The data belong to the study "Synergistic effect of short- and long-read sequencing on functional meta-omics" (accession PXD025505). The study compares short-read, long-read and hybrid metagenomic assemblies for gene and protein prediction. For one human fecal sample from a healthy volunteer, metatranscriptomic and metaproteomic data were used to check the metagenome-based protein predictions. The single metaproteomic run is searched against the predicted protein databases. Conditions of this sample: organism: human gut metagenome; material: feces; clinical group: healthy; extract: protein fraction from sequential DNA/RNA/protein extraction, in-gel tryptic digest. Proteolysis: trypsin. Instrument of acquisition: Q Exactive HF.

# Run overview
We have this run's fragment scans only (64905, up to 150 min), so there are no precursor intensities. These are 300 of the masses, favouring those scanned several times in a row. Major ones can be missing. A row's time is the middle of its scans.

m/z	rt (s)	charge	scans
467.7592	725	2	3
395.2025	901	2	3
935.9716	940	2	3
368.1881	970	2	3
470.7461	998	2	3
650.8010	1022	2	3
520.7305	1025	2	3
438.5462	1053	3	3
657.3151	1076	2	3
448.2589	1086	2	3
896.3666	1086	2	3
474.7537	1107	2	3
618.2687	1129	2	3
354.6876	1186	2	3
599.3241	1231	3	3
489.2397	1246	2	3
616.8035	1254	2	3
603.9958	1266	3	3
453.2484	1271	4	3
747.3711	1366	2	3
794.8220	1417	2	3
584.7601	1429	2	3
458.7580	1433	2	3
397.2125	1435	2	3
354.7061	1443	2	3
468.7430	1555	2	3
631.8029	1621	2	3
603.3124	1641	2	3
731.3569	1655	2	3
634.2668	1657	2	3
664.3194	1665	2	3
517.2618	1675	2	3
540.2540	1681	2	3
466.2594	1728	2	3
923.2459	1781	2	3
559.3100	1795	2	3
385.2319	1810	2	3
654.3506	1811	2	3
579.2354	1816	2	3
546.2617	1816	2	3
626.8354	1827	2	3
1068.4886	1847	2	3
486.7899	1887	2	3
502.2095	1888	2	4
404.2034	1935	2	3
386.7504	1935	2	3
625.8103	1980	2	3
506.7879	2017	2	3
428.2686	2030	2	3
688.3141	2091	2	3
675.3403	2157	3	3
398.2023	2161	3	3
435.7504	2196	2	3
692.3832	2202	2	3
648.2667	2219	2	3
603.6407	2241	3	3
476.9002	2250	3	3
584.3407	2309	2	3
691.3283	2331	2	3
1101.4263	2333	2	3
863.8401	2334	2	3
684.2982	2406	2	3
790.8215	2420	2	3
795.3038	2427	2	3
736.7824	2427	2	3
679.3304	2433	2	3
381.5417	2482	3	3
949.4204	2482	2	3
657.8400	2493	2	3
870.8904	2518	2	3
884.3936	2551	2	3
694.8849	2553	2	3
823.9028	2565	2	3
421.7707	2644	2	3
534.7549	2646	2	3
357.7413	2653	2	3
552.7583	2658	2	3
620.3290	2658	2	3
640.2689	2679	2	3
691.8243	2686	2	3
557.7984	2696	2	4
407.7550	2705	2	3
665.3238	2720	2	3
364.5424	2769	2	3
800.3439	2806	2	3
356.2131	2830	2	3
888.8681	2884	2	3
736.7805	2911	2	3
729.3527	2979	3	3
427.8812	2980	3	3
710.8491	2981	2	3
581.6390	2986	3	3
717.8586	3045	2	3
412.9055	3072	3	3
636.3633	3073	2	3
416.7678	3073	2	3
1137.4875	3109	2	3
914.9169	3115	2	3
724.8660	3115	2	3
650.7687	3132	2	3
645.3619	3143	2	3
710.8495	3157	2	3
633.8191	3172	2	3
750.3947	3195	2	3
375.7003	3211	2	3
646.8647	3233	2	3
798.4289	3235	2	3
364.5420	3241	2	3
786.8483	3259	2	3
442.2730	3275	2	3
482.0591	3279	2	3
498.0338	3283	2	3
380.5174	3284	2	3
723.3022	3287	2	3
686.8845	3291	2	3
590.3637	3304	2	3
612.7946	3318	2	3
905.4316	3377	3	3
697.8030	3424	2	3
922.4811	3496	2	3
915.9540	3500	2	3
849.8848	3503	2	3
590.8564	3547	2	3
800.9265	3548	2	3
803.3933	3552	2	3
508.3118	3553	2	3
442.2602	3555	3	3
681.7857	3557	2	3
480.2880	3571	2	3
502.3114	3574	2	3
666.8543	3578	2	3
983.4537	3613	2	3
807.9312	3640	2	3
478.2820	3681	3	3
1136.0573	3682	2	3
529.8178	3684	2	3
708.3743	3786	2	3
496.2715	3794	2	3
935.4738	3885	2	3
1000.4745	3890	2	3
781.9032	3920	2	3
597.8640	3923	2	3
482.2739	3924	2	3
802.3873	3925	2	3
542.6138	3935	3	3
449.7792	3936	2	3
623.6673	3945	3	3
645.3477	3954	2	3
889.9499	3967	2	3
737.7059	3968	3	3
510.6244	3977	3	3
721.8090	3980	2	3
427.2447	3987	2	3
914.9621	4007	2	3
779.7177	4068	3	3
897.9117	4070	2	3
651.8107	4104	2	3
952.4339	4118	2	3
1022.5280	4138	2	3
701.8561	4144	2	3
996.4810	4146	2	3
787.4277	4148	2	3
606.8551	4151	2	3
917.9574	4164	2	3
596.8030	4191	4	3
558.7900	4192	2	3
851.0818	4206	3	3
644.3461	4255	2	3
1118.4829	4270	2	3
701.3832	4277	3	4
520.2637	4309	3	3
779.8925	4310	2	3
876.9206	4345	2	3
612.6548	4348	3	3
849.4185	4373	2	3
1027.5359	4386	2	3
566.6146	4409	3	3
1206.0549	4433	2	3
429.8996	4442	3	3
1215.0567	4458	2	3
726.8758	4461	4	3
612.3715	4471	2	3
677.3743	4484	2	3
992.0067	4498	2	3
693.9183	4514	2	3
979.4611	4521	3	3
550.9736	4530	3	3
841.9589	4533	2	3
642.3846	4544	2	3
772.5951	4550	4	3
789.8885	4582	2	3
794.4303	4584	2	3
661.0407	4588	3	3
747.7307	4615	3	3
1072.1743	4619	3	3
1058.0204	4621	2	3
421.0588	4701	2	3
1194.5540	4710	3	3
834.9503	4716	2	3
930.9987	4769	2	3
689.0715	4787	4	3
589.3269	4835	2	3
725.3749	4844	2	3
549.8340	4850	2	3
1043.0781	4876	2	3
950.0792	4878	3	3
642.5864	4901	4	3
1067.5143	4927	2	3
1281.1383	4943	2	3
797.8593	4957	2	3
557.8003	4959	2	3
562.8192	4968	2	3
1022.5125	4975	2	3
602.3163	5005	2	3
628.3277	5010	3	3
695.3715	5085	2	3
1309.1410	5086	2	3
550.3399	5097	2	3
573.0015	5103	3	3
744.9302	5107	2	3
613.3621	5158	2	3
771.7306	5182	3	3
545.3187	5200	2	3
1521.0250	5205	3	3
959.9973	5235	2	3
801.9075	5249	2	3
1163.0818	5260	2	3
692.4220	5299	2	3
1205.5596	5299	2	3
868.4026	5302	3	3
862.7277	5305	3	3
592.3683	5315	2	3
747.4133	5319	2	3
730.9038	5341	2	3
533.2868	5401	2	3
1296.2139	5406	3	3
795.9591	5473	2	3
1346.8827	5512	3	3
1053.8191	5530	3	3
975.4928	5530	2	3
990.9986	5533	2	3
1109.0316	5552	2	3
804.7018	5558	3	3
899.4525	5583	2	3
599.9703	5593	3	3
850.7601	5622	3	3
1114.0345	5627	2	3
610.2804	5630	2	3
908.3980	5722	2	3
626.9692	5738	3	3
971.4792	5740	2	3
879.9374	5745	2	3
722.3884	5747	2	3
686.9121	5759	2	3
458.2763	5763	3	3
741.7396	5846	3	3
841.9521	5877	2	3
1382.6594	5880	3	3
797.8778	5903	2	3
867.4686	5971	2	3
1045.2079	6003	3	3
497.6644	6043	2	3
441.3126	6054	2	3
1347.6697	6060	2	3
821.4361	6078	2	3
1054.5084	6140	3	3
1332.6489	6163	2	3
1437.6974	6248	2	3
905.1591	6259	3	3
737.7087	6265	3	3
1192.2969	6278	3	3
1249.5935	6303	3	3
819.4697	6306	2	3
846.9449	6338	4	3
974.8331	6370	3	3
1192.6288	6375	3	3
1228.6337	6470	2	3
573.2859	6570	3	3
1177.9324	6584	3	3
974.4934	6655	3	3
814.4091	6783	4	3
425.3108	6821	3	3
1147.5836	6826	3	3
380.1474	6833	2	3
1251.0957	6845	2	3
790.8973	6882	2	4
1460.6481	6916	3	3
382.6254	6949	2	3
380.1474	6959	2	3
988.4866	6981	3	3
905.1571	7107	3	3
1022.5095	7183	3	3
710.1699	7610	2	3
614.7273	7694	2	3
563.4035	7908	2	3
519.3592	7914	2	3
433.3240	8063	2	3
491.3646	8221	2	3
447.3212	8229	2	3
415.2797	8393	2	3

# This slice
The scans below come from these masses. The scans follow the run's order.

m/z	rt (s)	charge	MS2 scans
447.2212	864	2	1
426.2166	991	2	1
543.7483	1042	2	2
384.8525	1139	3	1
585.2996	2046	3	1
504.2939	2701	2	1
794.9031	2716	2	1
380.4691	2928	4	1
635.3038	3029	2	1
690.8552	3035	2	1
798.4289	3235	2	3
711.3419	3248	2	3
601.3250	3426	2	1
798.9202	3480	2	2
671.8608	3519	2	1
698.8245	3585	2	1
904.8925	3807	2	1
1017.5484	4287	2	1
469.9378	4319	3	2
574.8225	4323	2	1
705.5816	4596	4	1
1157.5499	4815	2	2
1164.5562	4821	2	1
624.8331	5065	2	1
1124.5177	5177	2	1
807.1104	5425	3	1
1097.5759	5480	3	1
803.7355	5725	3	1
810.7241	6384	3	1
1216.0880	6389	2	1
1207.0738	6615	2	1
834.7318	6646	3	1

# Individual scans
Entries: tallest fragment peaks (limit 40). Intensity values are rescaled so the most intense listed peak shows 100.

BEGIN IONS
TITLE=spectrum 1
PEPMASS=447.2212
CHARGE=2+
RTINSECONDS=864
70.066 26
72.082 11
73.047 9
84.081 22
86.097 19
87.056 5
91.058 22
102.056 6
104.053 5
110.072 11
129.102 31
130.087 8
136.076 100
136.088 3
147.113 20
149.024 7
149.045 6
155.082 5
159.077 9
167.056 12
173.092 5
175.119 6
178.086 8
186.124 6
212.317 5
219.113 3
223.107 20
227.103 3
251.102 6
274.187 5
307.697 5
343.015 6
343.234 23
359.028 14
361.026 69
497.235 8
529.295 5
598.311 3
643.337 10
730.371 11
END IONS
Possible peptides:
1) YSNGEPVK	99%
Interpreted peaks: y1 = 147.113 | y3 = 343.234 | y5 = 529.295 | y6 = 643.337 | y7 = 730.371 | b2 = 251.102 | y1-H2O = 129.102 | y1-NH3 = 130.087 | a2 = 223.107 | internal EP = 227.103 | imm. P = 70.066 | imm. V = 72.082 | imm. K-NH3 = 84.081 | imm. N = 87.056 | imm. E = 102.056 | imm. Y = 136.076

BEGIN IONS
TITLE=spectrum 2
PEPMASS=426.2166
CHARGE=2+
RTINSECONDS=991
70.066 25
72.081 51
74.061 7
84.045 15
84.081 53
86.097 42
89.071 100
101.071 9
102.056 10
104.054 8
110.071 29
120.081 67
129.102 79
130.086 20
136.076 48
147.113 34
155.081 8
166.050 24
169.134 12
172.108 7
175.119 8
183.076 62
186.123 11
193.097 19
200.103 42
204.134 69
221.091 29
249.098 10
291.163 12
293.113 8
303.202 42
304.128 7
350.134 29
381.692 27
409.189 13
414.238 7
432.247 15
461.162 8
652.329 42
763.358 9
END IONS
Possible peptides:
1) AQGYEVGK	99%
Interpreted peaks: y1 = 147.113 | y2 = 204.134 | y3 = 303.202 | y4 = 432.247 | y6 = 652.329 | b2 = 200.103 | y1-H2O = 129.102 | y1-NH3 = 130.086 | y2-H2O = 186.123 | y4-H2O = 414.238 | y7-NH3 = 763.358 | y7-H2O++ = 381.692 | b2-NH3 = 183.076 | a2 = 172.108 | internal GY-CO = 193.097 | internal GY = 221.091 | internal YE = 293.113 | internal GYE = 350.134 | imm. V = 72.081 | imm. E-H2O = 84.045 | imm. K-NH3 = 84.081 | imm. Q = 101.071 | imm. E = 102.056 | imm. Y = 136.076

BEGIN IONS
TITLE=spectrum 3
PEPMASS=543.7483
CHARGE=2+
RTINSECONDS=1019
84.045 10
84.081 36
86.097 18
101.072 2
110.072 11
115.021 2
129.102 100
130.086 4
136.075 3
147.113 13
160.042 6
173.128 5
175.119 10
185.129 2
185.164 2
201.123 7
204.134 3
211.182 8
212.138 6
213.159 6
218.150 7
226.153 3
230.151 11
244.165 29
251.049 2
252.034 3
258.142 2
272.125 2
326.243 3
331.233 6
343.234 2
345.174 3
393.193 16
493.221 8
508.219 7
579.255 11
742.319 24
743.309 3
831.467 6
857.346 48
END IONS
Possible peptides:
1) TKDYADMSR	99%
Interpreted peaks: y1 = 175.119 | y3 = 393.193 | y4 = 508.219 | y5 = 579.255 | y6 = 742.319 | y7 = 857.346 | y8++ = 493.221 | b2 = 230.151 | b3 = 345.174 | b2-H2O = 212.138 | imm. K-NH3 = 84.081 | imm. Y = 136.075

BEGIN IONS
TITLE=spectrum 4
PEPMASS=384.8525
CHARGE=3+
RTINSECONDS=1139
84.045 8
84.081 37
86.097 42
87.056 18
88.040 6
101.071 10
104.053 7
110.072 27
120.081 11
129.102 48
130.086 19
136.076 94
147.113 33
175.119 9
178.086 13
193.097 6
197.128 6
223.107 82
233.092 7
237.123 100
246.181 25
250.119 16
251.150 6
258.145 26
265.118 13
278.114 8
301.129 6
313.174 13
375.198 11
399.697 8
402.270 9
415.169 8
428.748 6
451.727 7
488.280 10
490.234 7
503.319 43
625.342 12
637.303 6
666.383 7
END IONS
Possible peptides:
1) SYNYHINNK	99%
Interpreted peaks: y1 = 147.113 | y3 = 375.198 | y4 = 488.280 | y5 = 625.342 | y5++ = 313.174 | y7++ = 451.727 | y1-H2O = 129.102 | y1-NH3 = 130.086 | b2-H2O = 233.092 | a2 = 223.107 | internal YN-CO = 250.119 | internal HI = 251.150 | internal YN = 278.114 | internal YH = 301.129 | internal NYH = 415.169 | imm. K-NH3 = 84.081 | imm. L/I = 86.097 | imm. N = 87.056 | imm. H = 110.072 | imm. Y = 136.076

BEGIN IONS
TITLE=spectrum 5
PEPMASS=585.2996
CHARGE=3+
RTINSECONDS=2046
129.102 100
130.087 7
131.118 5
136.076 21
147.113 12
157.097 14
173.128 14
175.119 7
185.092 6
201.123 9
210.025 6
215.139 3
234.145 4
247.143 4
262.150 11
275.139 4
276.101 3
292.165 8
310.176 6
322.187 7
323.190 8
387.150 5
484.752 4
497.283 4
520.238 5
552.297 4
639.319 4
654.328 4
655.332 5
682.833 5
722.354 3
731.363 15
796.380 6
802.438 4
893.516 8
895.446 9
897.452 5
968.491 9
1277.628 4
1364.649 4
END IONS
Possible peptides:
1) YKPSSDTATHLELYK with an M+1 precursor	99%
Interpreted peaks: y1 = 147.113 | y2 = 310.176 | y4 = 552.297 | y6 = 802.438 | y11 = 1277.628 | y11++ = 639.319 | y12 = 1364.649 | y12++ = 682.833 | y13++ = 731.363 | b2 = 292.165 | b13++ = 722.354 | y1-H2O = 129.102 | y1-NH3 = 130.087 | b2-NH3 = 275.139 | internal PSSD = 387.150 | imm. Y = 136.076

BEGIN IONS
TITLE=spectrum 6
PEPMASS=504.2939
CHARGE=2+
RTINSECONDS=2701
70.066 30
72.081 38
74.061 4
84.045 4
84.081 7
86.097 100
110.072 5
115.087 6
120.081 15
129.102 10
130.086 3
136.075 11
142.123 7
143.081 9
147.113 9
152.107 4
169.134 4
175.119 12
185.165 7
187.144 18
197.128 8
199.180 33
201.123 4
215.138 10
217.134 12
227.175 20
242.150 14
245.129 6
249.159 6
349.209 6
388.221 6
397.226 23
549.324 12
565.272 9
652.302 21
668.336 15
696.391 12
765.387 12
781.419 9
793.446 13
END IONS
Possible peptides:
1) LTPFTVTTK	99%
Interpreted peaks: y1 = 147.113 | y3 = 349.209 | y5 = 549.324 | y6 = 696.391 | y7 = 793.446 | y7++ = 397.226 | b2 = 215.138 | y1-H2O = 129.102 | y1-NH3 = 130.086 | y7-H2O++ = 388.221 | b2-H2O = 197.128 | a2 = 187.144 | internal TV = 201.123 | internal PF-CO = 217.134 | internal PF = 245.129 | imm. P = 70.066 | imm. V = 72.081 | imm. T = 74.061 | imm. K-NH3 = 84.081 | imm. L/I = 86.097 | imm. F = 120.081

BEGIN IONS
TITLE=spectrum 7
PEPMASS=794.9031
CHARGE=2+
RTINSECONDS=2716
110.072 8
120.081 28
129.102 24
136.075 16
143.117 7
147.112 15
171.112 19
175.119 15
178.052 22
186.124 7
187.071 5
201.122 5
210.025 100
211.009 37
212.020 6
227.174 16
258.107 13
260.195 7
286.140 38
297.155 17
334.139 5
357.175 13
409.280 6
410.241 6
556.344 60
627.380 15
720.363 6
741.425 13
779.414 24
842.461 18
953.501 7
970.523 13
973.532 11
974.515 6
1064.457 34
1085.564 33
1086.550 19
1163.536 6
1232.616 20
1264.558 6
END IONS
Possible peptides:
1) VADAFDQTNAPAQIK	99%
Interpreted peaks: y1 = 147.112 | y2 = 260.195 | y5 = 556.344 | y6 = 627.380 | y7 = 741.425 | y8 = 842.461 | y9 = 970.523 | y10 = 1085.564 | y11 = 1232.616 | b2 = 171.112 | b3 = 286.140 | b4 = 357.175 | y1-H2O = 129.102 | y9-NH3 = 953.501 | a2 = 143.117 | internal AD = 187.071 | internal ADA = 258.107 | internal PAQ = 297.155 | internal DAF = 334.139 | internal PAQI = 410.241 | imm. F = 120.081

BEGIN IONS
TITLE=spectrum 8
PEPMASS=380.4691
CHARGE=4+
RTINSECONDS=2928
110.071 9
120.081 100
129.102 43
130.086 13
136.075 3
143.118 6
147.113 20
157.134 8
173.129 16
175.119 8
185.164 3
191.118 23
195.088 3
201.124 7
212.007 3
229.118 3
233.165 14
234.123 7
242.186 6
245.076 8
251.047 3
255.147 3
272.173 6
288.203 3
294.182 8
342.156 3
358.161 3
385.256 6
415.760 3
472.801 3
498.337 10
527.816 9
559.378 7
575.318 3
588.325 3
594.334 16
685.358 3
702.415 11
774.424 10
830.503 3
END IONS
Possible peptides:
1) AFLDELKAENIKK	90%
Interpreted peaks: y1 = 147.113 | y6 = 702.415 | y7 = 830.503 | y7++ = 415.760 | y10++ = 594.334 | y1-H2O = 129.102 | y1-NH3 = 130.086 | y9-H2O++ = 527.816 | a2 = 191.118 | internal LD-CO = 201.124 | internal LD = 229.118 | internal LK = 242.186 | internal DE = 245.076 | internal LDE = 358.161 | imm. F = 120.081

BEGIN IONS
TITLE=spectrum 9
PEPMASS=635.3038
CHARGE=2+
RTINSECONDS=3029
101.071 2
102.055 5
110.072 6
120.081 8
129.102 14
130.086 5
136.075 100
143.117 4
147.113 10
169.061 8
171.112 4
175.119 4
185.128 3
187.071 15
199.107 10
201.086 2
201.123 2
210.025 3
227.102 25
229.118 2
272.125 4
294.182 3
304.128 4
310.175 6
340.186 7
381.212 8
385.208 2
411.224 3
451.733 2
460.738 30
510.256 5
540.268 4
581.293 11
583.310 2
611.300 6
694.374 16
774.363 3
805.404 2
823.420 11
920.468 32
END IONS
Possible peptides:
1) EGYPEIAEAYK	99%
Interpreted peaks: y1 = 147.113 | y2 = 310.175 | y3 = 381.212 | y4 = 510.256 | y5 = 581.293 | y6 = 694.374 | y7 = 823.420 | y8 = 920.468 | y8++ = 460.738 | b2 = 187.071 | y1-H2O = 129.102 | y1-NH3 = 130.086 | y7-H2O = 805.404 | y8-H2O++ = 451.733 | b2-H2O = 169.061 | a1 = 102.055 | internal IA = 185.128 | internal PE-CO = 199.107 | internal AE = 201.086 | internal PE = 227.102 | internal AEA = 272.125 | internal PEI = 340.186 | internal IAEA = 385.208 | internal PEIA = 411.224 | internal PEIAE = 540.268 | internal PEIAEA = 611.300 | imm. Y = 136.075

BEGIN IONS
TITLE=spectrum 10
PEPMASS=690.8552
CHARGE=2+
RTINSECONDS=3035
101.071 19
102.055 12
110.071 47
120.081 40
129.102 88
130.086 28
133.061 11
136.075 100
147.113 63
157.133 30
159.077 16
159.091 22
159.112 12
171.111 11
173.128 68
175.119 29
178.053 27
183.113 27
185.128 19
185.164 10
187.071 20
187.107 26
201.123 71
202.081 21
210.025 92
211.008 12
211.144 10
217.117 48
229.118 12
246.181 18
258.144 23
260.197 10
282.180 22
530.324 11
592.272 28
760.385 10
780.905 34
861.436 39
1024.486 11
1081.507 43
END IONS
Possible peptides:
1) VSLGYTDDNGIVK	99%
Interpreted peaks: y1 = 147.113 | y2 = 246.181 | y5 = 530.324 | y7 = 760.385 | y8 = 861.436 | y9 = 1024.486 | y10 = 1081.507 | b2 = 187.107 | y1-H2O = 129.102 | y1-NH3 = 130.086 | b3-H2O = 282.180 | a2 = 159.112 | internal SLG = 258.144 | imm. Y = 136.075

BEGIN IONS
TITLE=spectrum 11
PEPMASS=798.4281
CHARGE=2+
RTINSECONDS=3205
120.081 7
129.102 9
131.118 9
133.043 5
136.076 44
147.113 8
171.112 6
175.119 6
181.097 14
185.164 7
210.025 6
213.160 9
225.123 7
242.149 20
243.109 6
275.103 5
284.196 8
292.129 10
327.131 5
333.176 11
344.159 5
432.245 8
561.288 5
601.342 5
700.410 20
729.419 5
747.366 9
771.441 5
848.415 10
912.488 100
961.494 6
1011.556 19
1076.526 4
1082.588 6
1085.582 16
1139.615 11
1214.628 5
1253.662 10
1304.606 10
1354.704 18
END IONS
Possible peptides:
1) LQTNGAVPDVLQQGR	99%
Interpreted peaks: y1 = 175.119 | y5 = 601.342 | y6 = 700.410 | y8 = 912.488 | y9 = 1011.556 | y10 = 1082.588 | y11 = 1139.615 | y12 = 1253.662 | y13 = 1354.704 | b2 = 242.149 | b2-NH3 = 225.123 | internal AV = 171.112 | internal VL-CO = 185.164 | internal VL = 213.160 | internal NGA = 243.109 | internal QTN = 344.159

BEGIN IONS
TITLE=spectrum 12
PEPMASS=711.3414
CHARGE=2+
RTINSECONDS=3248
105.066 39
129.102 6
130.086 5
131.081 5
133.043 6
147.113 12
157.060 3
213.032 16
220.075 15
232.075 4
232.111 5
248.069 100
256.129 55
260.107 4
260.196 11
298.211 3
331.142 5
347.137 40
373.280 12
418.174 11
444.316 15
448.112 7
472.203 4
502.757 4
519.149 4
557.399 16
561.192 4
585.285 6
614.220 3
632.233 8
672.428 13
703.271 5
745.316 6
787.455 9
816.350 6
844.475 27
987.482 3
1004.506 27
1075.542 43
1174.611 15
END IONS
Possible peptides: unknown

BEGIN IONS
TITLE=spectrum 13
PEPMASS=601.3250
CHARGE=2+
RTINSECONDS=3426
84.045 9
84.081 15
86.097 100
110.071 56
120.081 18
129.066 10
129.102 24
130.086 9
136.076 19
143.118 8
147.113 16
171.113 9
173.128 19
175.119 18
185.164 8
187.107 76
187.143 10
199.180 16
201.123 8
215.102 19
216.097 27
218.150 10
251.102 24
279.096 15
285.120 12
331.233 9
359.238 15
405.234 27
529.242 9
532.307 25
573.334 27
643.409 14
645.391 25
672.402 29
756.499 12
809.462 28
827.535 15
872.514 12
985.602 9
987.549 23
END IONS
Possible peptides:
1) DVDGGLIGGASLK	90%
Interpreted peaks: y1 = 147.113 | y6 = 532.307 | y7 = 645.391 | y10 = 872.514 | y11 = 987.549 | b2 = 215.102 | y1-H2O = 129.102 | y1-NH3 = 130.086 | a2 = 187.107 | internal GAS = 216.097 | imm. K-NH3 = 84.081 | imm. L/I = 86.097

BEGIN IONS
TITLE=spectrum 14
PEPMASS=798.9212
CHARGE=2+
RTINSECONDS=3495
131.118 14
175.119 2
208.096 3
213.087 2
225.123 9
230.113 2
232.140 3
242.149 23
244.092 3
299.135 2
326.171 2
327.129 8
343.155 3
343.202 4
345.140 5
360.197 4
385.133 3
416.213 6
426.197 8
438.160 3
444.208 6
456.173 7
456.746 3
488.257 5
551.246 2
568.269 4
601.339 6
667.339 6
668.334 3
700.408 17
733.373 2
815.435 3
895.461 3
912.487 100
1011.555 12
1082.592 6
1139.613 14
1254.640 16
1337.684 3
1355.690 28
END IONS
Against scan 11, the neutral mass is about 0.99 Da heavier. Shared peaks include that scan's b2, y1, y5, y6, y8, y9, y10 and y11. Shifted by that mass: scan 11's y12 to 1254.640, y13 to 1355.690.
Possible peptides:
1) LQTN(+0.98)GAVPDVLQQGR	99%
Interpreted peaks: y1 = 175.119 | y2 = 232.140 | y3 = 360.197 | y4 = 488.257 | y5 = 601.339 | y6 = 700.408 | y7 = 815.435 | y8 = 912.487 | y8++ = 456.746 | y9 = 1011.555 | y10 = 1082.592 | y11 = 1139.613 | y12 = 1254.640 | y13 = 1355.690 | b2 = 242.149 | y8-NH3 = 895.461 | y13-H2O = 1337.684 | y14-H2O++ = 733.373 | b2-NH3 = 225.123 | b3-NH3 = 326.171 | b6-H2O = 568.269 | b7-H2O = 667.339 | internal PD = 213.087 | internal QT = 230.113 | internal N(+0.98)GA = 244.092 | internal QTN(+0.98)-H2O = 327.129 | internal QTN(+0.98) = 345.140

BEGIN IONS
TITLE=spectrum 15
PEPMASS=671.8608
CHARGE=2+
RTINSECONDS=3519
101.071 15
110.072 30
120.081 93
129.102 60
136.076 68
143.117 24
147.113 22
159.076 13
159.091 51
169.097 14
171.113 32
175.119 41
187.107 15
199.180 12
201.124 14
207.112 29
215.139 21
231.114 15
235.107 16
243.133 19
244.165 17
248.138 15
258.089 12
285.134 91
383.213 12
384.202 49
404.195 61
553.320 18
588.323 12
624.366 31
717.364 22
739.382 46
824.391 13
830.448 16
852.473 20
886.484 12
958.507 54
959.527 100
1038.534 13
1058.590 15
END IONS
Possible peptides:
1) GLDVGAIEYIHR	99%
Interpreted peaks: y1 = 175.119 | y4 = 588.323 | y5 = 717.364 | y6 = 830.448 | y8 = 958.507 | b2 = 171.113 | a2 = 143.117 | imm. H = 110.072 | imm. Y = 136.076

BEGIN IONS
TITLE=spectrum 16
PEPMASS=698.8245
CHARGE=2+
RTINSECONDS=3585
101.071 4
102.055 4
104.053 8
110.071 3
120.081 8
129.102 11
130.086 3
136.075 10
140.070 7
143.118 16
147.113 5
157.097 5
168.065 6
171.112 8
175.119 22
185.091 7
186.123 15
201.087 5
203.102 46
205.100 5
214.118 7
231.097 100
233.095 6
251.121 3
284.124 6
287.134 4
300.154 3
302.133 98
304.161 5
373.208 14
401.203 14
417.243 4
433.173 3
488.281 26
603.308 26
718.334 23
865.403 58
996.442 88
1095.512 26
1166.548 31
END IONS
Possible peptides:
1) TEAVMFDDAIER	99%
Interpreted peaks: y1 = 175.119 | y2 = 304.161 | y3 = 417.243 | y4 = 488.281 | y5 = 603.308 | y6 = 718.334 | y7 = 865.403 | y8 = 996.442 | y9 = 1095.512 | y10 = 1166.548 | b2 = 231.097 | b3 = 302.133 | b4 = 401.203 | y2-NH3 = 287.134 | b3-H2O = 284.124 | a2 = 203.102 | a4 = 373.208 | internal AV-CO = 143.118 | internal AV = 171.112 | internal EA = 201.087 | internal EAV = 300.154 | imm. E = 102.055 | imm. M = 104.053 | imm. F = 120.081

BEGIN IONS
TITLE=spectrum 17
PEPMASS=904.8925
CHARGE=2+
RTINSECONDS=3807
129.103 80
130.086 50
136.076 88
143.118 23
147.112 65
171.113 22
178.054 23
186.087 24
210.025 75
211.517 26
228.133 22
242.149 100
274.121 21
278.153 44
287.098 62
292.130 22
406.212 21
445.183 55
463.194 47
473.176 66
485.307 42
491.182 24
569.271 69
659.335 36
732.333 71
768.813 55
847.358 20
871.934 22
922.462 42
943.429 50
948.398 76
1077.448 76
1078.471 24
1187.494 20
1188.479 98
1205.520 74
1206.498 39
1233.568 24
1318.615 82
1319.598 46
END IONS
Possible peptides:
1) GGGDGFIQETDYYQMK	99%
Interpreted peaks: y1 = 147.112 | y2 = 278.153 | y3 = 406.212 | y4 = 569.271 | y6 = 847.358 | y7 = 948.398 | y9 = 1205.520 | y10 = 1318.615 | b4 = 287.098 | b6 = 491.182 | b8 = 732.333 | b11 = 1077.448 | y1-H2O = 129.103 | y1-NH3 = 130.086 | y9-H2O = 1187.494 | y9-NH3 = 1188.479 | b6-H2O = 473.176 | a6 = 463.194 | internal IQ = 242.149 | internal YQ = 292.130 | imm. Y = 136.076

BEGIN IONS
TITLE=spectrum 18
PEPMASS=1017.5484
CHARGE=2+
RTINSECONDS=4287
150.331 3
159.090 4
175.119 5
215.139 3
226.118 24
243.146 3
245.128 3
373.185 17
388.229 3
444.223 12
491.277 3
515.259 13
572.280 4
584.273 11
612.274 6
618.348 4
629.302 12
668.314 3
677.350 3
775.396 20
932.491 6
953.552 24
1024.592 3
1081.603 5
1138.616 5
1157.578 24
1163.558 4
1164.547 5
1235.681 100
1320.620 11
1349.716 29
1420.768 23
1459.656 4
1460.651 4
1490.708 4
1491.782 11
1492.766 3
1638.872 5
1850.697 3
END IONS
Possible peptides:
1) GIPQFAANPGGAPANLAVAAAR	99%
Interpreted peaks: y1 = 175.119 | y4 = 388.229 | y10 = 953.552 | y11 = 1024.592 | y12 = 1081.603 | y13 = 1138.616 | y14 = 1235.681 | y14++ = 618.348 | y15 = 1349.716 | y16 = 1420.768 | y17 = 1491.782 | y18 = 1638.872 | y20++ = 932.491 | internal PQ = 226.118 | internal PQF = 373.185 | internal PQFA = 444.223 | internal PQFAA = 515.259 | internal PQFAAN = 629.302

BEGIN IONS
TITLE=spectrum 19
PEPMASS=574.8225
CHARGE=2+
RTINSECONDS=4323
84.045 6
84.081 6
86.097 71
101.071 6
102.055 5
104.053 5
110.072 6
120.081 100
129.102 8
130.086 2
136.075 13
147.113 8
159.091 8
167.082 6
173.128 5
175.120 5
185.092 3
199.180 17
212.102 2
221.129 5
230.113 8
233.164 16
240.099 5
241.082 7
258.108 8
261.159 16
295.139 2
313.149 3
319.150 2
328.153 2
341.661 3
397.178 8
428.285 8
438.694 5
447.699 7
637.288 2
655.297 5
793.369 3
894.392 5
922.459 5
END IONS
Possible peptides:
1) ILDTMFPIAK	90%
Interpreted peaks: y1 = 147.113 | y4 = 428.285 | y8 = 922.459 | y1-H2O = 129.102 | y1-NH3 = 130.086 | a2 = 199.180 | imm. K-NH3 = 84.081 | imm. L/I = 86.097 | imm. M = 104.053 | imm. F = 120.081

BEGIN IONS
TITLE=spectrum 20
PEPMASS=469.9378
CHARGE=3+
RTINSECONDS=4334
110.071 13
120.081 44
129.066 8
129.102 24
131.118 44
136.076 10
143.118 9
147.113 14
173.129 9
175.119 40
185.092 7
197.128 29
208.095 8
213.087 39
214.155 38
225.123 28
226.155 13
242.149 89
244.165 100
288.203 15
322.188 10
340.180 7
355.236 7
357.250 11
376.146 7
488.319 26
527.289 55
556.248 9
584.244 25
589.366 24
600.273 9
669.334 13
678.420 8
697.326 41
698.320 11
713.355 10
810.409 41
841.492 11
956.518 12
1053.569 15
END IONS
Possible peptides:
1) IQIPDYAHLLPK	99%
Interpreted peaks: y1 = 147.113 | y2 = 244.165 | y3 = 357.250 | y7 = 841.492 | y8 = 956.518 | y9 = 1053.569 | y9++ = 527.289 | b2 = 242.149 | b3 = 355.236 | y1-H2O = 129.102 | y2-H2O = 226.155 | b2-NH3 = 225.123 | b6-NH3 = 713.355 | a2 = 214.155 | internal PD-CO = 185.092 | internal PD = 213.087 | internal AHL = 322.188 | internal PDYAH = 584.244 | internal PDYAHL = 697.326 | imm. H = 110.071 | imm. Y = 136.076

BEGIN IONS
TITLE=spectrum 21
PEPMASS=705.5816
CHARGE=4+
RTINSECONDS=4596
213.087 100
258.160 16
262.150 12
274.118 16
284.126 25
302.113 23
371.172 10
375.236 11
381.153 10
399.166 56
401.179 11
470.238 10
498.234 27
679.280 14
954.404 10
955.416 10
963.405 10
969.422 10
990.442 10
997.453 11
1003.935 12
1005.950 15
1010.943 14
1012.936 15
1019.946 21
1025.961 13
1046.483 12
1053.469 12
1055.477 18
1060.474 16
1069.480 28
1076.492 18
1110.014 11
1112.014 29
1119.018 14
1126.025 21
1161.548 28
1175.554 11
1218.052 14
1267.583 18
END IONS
Possible peptides: no peptide assigned

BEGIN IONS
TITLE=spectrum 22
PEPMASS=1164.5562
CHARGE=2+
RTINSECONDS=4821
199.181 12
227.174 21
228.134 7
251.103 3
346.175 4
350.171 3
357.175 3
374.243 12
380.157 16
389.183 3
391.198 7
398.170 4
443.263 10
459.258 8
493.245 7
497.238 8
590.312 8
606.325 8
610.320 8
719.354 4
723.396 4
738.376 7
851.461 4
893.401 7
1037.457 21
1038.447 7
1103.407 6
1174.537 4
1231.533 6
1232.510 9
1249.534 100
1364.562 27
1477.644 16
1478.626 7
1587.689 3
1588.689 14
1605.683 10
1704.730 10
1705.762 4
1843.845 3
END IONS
Possible peptides:
1) IIFSYVQLDPDGSC(+71.04)ESENIK	90%
Interpreted peaks: y5 = 590.312 | y6 = 719.354 | y7 = 893.401 | y9 = 1037.457 | y11 = 1249.534 | y12 = 1364.562 | y13 = 1477.644 | y14 = 1605.683 | b2 = 227.174 | b3 = 374.243 | b6 = 723.396 | b7 = 851.461 | y11-H2O = 1231.533 | y11-NH3 = 1232.510 | y14-H2O = 1587.689 | y14-NH3 = 1588.689 | b4-H2O = 443.263 | b5-H2O = 606.325 | a2 = 199.181 | internal VQ = 228.134 | internal SY = 251.103 | internal SYV = 350.171 | internal QLD = 357.175 | internal FSY-H2O = 380.157 | internal YVQ = 391.198 | internal FSY = 398.170 | internal FSYV = 497.238

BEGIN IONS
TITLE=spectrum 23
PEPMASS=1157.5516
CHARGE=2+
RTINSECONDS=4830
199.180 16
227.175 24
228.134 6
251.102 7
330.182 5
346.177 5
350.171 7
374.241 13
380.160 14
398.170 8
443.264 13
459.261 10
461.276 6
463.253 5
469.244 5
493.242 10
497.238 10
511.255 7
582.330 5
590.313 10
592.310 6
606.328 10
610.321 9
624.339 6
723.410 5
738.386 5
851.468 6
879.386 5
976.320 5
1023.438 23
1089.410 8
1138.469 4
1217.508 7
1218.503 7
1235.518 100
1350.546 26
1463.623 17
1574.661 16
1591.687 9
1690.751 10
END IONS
Compared with scan 22, this peptide measures about 14.01 Da lighter. Shared peaks include scan 22's b2, b3, b6, b7 and y5. Moved by the same mass: scan 22's y7 to 879.386, y9 to 1023.438, y11 to 1235.518, y12 to 1350.546, y13 to 1463.623.
Possible peptides:
1) IIFSYVQLDPDGSC(+57.02)ESENIK	99%
Interpreted peaks: y5 = 590.313 | y7 = 879.386 | y9 = 1023.438 | y10 = 1138.469 | y11 = 1235.518 | y12 = 1350.546 | y13 = 1463.623 | y14 = 1591.687 | y15 = 1690.751 | b2 = 227.175 | b3 = 374.241 | b4 = 461.276 | b5 = 624.339 | b6 = 723.410 | b7 = 851.468 | y11-H2O = 1217.508 | y11-NH3 = 1218.503 | y14-NH3 = 1574.661 | b4-H2O = 443.264 | b5-H2O = 606.328 | a2 = 199.180 | internal VQ = 228.134 | internal SY = 251.102 | internal SYV = 350.171 | internal FSY-H2O = 380.160 | internal FSY = 398.170 | internal FSYV = 497.238 | internal IFSY = 511.255

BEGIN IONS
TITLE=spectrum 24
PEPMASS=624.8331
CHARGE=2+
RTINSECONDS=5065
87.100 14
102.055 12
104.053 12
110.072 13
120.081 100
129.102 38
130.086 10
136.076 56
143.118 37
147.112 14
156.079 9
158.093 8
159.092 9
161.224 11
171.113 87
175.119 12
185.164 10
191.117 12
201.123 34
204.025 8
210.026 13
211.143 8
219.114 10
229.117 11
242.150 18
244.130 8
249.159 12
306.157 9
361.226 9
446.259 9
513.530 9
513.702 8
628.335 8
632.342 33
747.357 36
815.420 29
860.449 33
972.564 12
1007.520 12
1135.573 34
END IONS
Possible peptides:
1) IGAFLDWGLEK	99%
Interpreted peaks: y1 = 147.112 | y4 = 446.259 | y5 = 632.342 | y6 = 747.357 | y7 = 860.449 | y8 = 1007.520 | y10 = 1135.573 | b2 = 171.113 | b3 = 242.150 | y1-H2O = 129.102 | y1-NH3 = 130.086 | a2 = 143.118 | internal AF-CO = 191.117 | internal LD-CO = 201.123 | internal AF = 219.114 | internal LD = 229.117 | imm. E = 102.055 | imm. F = 120.081 | imm. W = 159.092

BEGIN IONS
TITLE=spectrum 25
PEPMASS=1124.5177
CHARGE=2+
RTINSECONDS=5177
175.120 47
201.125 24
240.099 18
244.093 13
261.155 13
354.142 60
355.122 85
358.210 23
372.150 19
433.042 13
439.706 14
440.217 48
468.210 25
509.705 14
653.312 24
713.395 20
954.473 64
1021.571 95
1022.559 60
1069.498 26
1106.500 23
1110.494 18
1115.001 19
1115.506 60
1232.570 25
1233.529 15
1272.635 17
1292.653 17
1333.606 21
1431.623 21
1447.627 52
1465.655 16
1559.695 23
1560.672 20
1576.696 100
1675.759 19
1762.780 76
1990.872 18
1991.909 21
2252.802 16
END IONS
Possible peptides:
1) QQDISVENTYDTSLMEAFR with an M+1 precursor	99%
Interpreted peaks: y1 = 175.120 | y5 = 653.312 | y8 = 954.473 | y9 = 1069.498 | y10 = 1232.570 | y11 = 1333.606 | y12 = 1447.627 | y13 = 1576.696 | y14 = 1675.759 | y15 = 1762.780 | y17 = 1990.872 | b3 = 372.150 | y13-NH3 = 1559.695 | b2-NH3 = 240.099 | b3-H2O = 354.142 | b3-NH3 = 355.122 | b4-NH3 = 468.210 | p-H2O++ = 1115.001 | p-NH3++ = 1115.506 | internal IS = 201.125 | internal QD = 244.093

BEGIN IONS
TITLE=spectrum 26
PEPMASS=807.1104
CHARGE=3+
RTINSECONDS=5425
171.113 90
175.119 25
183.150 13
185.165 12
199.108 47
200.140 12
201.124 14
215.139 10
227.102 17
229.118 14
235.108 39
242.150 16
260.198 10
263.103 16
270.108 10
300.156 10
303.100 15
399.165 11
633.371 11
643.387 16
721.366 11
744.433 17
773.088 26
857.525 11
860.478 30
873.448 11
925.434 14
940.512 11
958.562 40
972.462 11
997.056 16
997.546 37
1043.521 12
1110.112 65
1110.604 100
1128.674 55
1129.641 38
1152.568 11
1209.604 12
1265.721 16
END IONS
Possible peptides:
1) TPPELSADIIDHGITLTGGGALLR with an M+2 precursor	90%
Interpreted peaks: y1 = 175.119 | y7 = 643.387 | y8 = 744.433 | y9 = 857.525 | y10 = 958.562 | y12 = 1128.674 | y13 = 1265.721 | y13++ = 633.371 | y19++ = 940.512 | y20++ = 997.056 | y22++ = 1110.112 | b2 = 199.108 | b11 = 1152.568 | b14-H2O++ = 721.366 | a2 = 171.113 | internal LS = 201.124 | internal IT = 215.139 | internal PE = 227.102 | internal DI = 229.118 | internal GAL = 242.150 | internal ADI = 300.156 | y22++ isotope = 1110.604

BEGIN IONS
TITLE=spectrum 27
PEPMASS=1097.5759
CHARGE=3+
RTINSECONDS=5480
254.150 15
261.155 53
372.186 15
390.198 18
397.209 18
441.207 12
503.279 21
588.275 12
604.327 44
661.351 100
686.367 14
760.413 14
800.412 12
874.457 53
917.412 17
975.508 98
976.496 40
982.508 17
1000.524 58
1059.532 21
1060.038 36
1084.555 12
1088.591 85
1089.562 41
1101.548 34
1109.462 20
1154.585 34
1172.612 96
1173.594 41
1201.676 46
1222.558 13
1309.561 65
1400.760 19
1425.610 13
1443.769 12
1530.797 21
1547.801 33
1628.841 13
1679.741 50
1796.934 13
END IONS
Possible peptides:
1) KTDDLLNTVTAPAGTNFSNQLLTNVGTLENK with an M+1 precursor	98%
Interpreted peaks: y2 = 261.155 | y3 = 390.198 | y4 = 503.279 | y5 = 604.327 | y6 = 661.351 | y7 = 760.413 | y8 = 874.457 | y9 = 975.508 | y10 = 1088.591 | y11 = 1201.676 | y13 = 1443.769 | y14 = 1530.797 | y20++ = 1059.532 | b6 = 686.367 | b7 = 800.412 | b9 = 1000.524 | b11 = 1172.612 | b21++ = 1101.548 | y3-H2O = 372.186 | b9-H2O = 982.508 | b10-NH3 = 1084.555 | b11-H2O = 1154.585 | internal PAGTN = 441.207 | internal PAGTNF = 588.275 | y20++ isotope = 1060.038

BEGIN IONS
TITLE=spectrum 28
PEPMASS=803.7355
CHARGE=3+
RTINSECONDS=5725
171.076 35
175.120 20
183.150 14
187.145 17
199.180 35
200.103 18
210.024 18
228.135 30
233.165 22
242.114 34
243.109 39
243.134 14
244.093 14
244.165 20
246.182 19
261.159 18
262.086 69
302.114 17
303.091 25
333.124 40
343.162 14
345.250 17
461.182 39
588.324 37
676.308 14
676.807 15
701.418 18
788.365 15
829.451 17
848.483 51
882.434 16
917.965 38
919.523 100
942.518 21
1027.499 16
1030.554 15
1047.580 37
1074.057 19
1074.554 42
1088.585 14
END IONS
Possible peptides:
1) TC(+57.02)AQLAAC(+57.02)KDELQAFIDQVVK with an M+1 precursor	98%
Interpreted peaks: y2 = 246.182 | y3 = 345.250 | y5 = 588.324 | y6 = 701.418 | y7 = 848.483 | y8 = 919.523 | y9 = 1047.580 | y16++ = 917.965 | y19++ = 1074.057 | b2 = 262.086 | b3 = 333.124 | b4 = 461.182 | y9-NH3 = 1030.554 | internal AQ = 200.103 | internal QV = 228.135 | internal FI-CO = 233.165 | internal EL = 243.134 | internal DQ = 244.093 | internal FI = 261.159 | internal DQV = 343.162 | y19++ isotope = 1074.554

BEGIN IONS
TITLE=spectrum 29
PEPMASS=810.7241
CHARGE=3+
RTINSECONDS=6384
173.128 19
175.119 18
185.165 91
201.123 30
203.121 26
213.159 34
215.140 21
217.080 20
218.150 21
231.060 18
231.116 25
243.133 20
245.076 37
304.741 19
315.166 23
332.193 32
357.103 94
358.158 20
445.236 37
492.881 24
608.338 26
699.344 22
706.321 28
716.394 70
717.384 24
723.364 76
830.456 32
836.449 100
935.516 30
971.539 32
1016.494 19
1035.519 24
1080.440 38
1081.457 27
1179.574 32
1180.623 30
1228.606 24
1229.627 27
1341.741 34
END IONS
Possible peptides:
1) VMIAM(+15.99)GSVC(+57.02)DVADEVIDYLNAK with an M+1 precursor	85%
2) other	15%
Interpreted peaks: y2 = 218.150 | y3 = 332.193 | y5 = 608.338 | y6 = 723.364 | y7 = 836.449 | y8 = 935.516 | y10 = 1179.574 | b2 = 231.116 | b7 = 706.321 | b10 = 1080.440 | y2-NH3 = 201.123 | y3-NH3 = 315.166 | a2 = 203.121

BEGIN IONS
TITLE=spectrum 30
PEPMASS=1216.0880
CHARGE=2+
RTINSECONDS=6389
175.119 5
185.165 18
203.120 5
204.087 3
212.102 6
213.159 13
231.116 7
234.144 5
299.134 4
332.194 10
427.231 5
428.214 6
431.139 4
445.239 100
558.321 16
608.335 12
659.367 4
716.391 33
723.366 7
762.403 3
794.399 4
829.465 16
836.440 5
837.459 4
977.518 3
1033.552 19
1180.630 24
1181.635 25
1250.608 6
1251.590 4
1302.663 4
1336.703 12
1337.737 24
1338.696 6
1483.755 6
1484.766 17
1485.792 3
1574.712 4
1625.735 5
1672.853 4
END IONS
Possible peptides:
1) VMIAM(+15.99)GSVC(+57.02)DVADEVIDYLNAK with an M+2 precursor	85%
2) other	15%
Interpreted peaks: y3 = 332.194 | y5 = 608.335 | y6 = 723.366 | y7 = 836.440 | y11 = 1250.608 | b2 = 231.116 | a2 = 203.120

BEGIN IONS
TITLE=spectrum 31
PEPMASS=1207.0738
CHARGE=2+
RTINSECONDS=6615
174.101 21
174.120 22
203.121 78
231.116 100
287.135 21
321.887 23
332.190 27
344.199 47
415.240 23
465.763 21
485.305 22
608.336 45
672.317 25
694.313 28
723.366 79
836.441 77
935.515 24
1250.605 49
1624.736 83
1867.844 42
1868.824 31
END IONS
Possible peptides:
1) VMIAMGSVC(+57.02)DVADEVIDYLNAK	99%
Interpreted peaks: y3 = 332.190 | y5 = 608.336 | y6 = 723.366 | y7 = 836.441 | y8 = 935.515 | y11 = 1250.605 | y14 = 1624.736 | y17 = 1867.844 | b2 = 231.116 | b3 = 344.199 | b4 = 415.240 | b7-H2O = 672.317 | a2 = 203.121

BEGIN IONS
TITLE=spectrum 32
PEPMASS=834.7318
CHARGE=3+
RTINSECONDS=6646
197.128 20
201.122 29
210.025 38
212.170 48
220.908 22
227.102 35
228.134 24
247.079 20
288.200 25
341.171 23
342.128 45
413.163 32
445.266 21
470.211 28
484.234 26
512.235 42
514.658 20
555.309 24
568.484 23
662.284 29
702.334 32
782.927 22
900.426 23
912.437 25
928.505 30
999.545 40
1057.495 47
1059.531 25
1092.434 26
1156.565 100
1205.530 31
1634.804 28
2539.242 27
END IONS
Possible peptides:
1) DAPWGELDVDVVLEC(+57.02)TGFYTSK with an M+1 precursor	40%
2) other	60%
Interpreted peaks: y6 = 702.334 | y10 = 1205.530 | b4 = 470.211

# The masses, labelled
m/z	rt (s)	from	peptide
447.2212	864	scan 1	YSNGEPVK
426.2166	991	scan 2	AQGYEVGK
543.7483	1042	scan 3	TKDYADMSR
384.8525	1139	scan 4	SYNYHINNK
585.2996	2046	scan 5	YKPSSDTATHLELYK with an M+1 precursor
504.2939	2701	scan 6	LTPFTVTTK
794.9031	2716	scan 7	VADAFDQTNAPAQIK
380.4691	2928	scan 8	AFLDELKAENIKK
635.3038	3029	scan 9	EGYPEIAEAYK
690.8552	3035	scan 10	VSLGYTDDNGIVK
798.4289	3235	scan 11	LQTNGAVPDVLQQGR
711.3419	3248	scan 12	unknown
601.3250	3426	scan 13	DVDGGLIGGASLK
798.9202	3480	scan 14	LQTN(+0.98)GAVPDVLQQGR
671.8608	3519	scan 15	GLDVGAIEYIHR
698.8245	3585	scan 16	TEAVMFDDAIER
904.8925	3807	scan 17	GGGDGFIQETDYYQMK
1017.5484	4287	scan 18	GIPQFAANPGGAPANLAVAAAR
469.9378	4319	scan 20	IQIPDYAHLLPK
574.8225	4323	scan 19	ILDTMFPIAK
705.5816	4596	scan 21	unknown
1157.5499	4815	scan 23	IIFSYVQLDPDGSC(+57.02)ESENIK
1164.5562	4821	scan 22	IIFSYVQLDPDGSC(+71.04)ESENIK
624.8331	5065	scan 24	IGAFLDWGLEK
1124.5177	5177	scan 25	QQDISVENTYDTSLMEAFR with an M+1 precursor
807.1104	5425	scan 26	TPPELSADIIDHGITLTGGGALLR with an M+2 precursor
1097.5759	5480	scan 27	KTDDLLNTVTAPAGTNFSNQLLTNVGTLENK with an M+1 precursor
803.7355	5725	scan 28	TC(+57.02)AQLAAC(+57.02)KDELQAFIDQVVK with an M+1 precursor
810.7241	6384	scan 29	VMIAM(+15.99)GSVC(+57.02)DVADEVIDYLNAK with an M+1 precursor
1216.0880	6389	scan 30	VMIAM(+15.99)GSVC(+57.02)DVADEVIDYLNAK with an M+2 precursor
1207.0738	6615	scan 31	VMIAMGSVC(+57.02)DVADEVIDYLNAK
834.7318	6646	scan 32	DAPWGELDVDVVLEC(+57.02)TGFYTSK with an M+1 precursor (only a guess)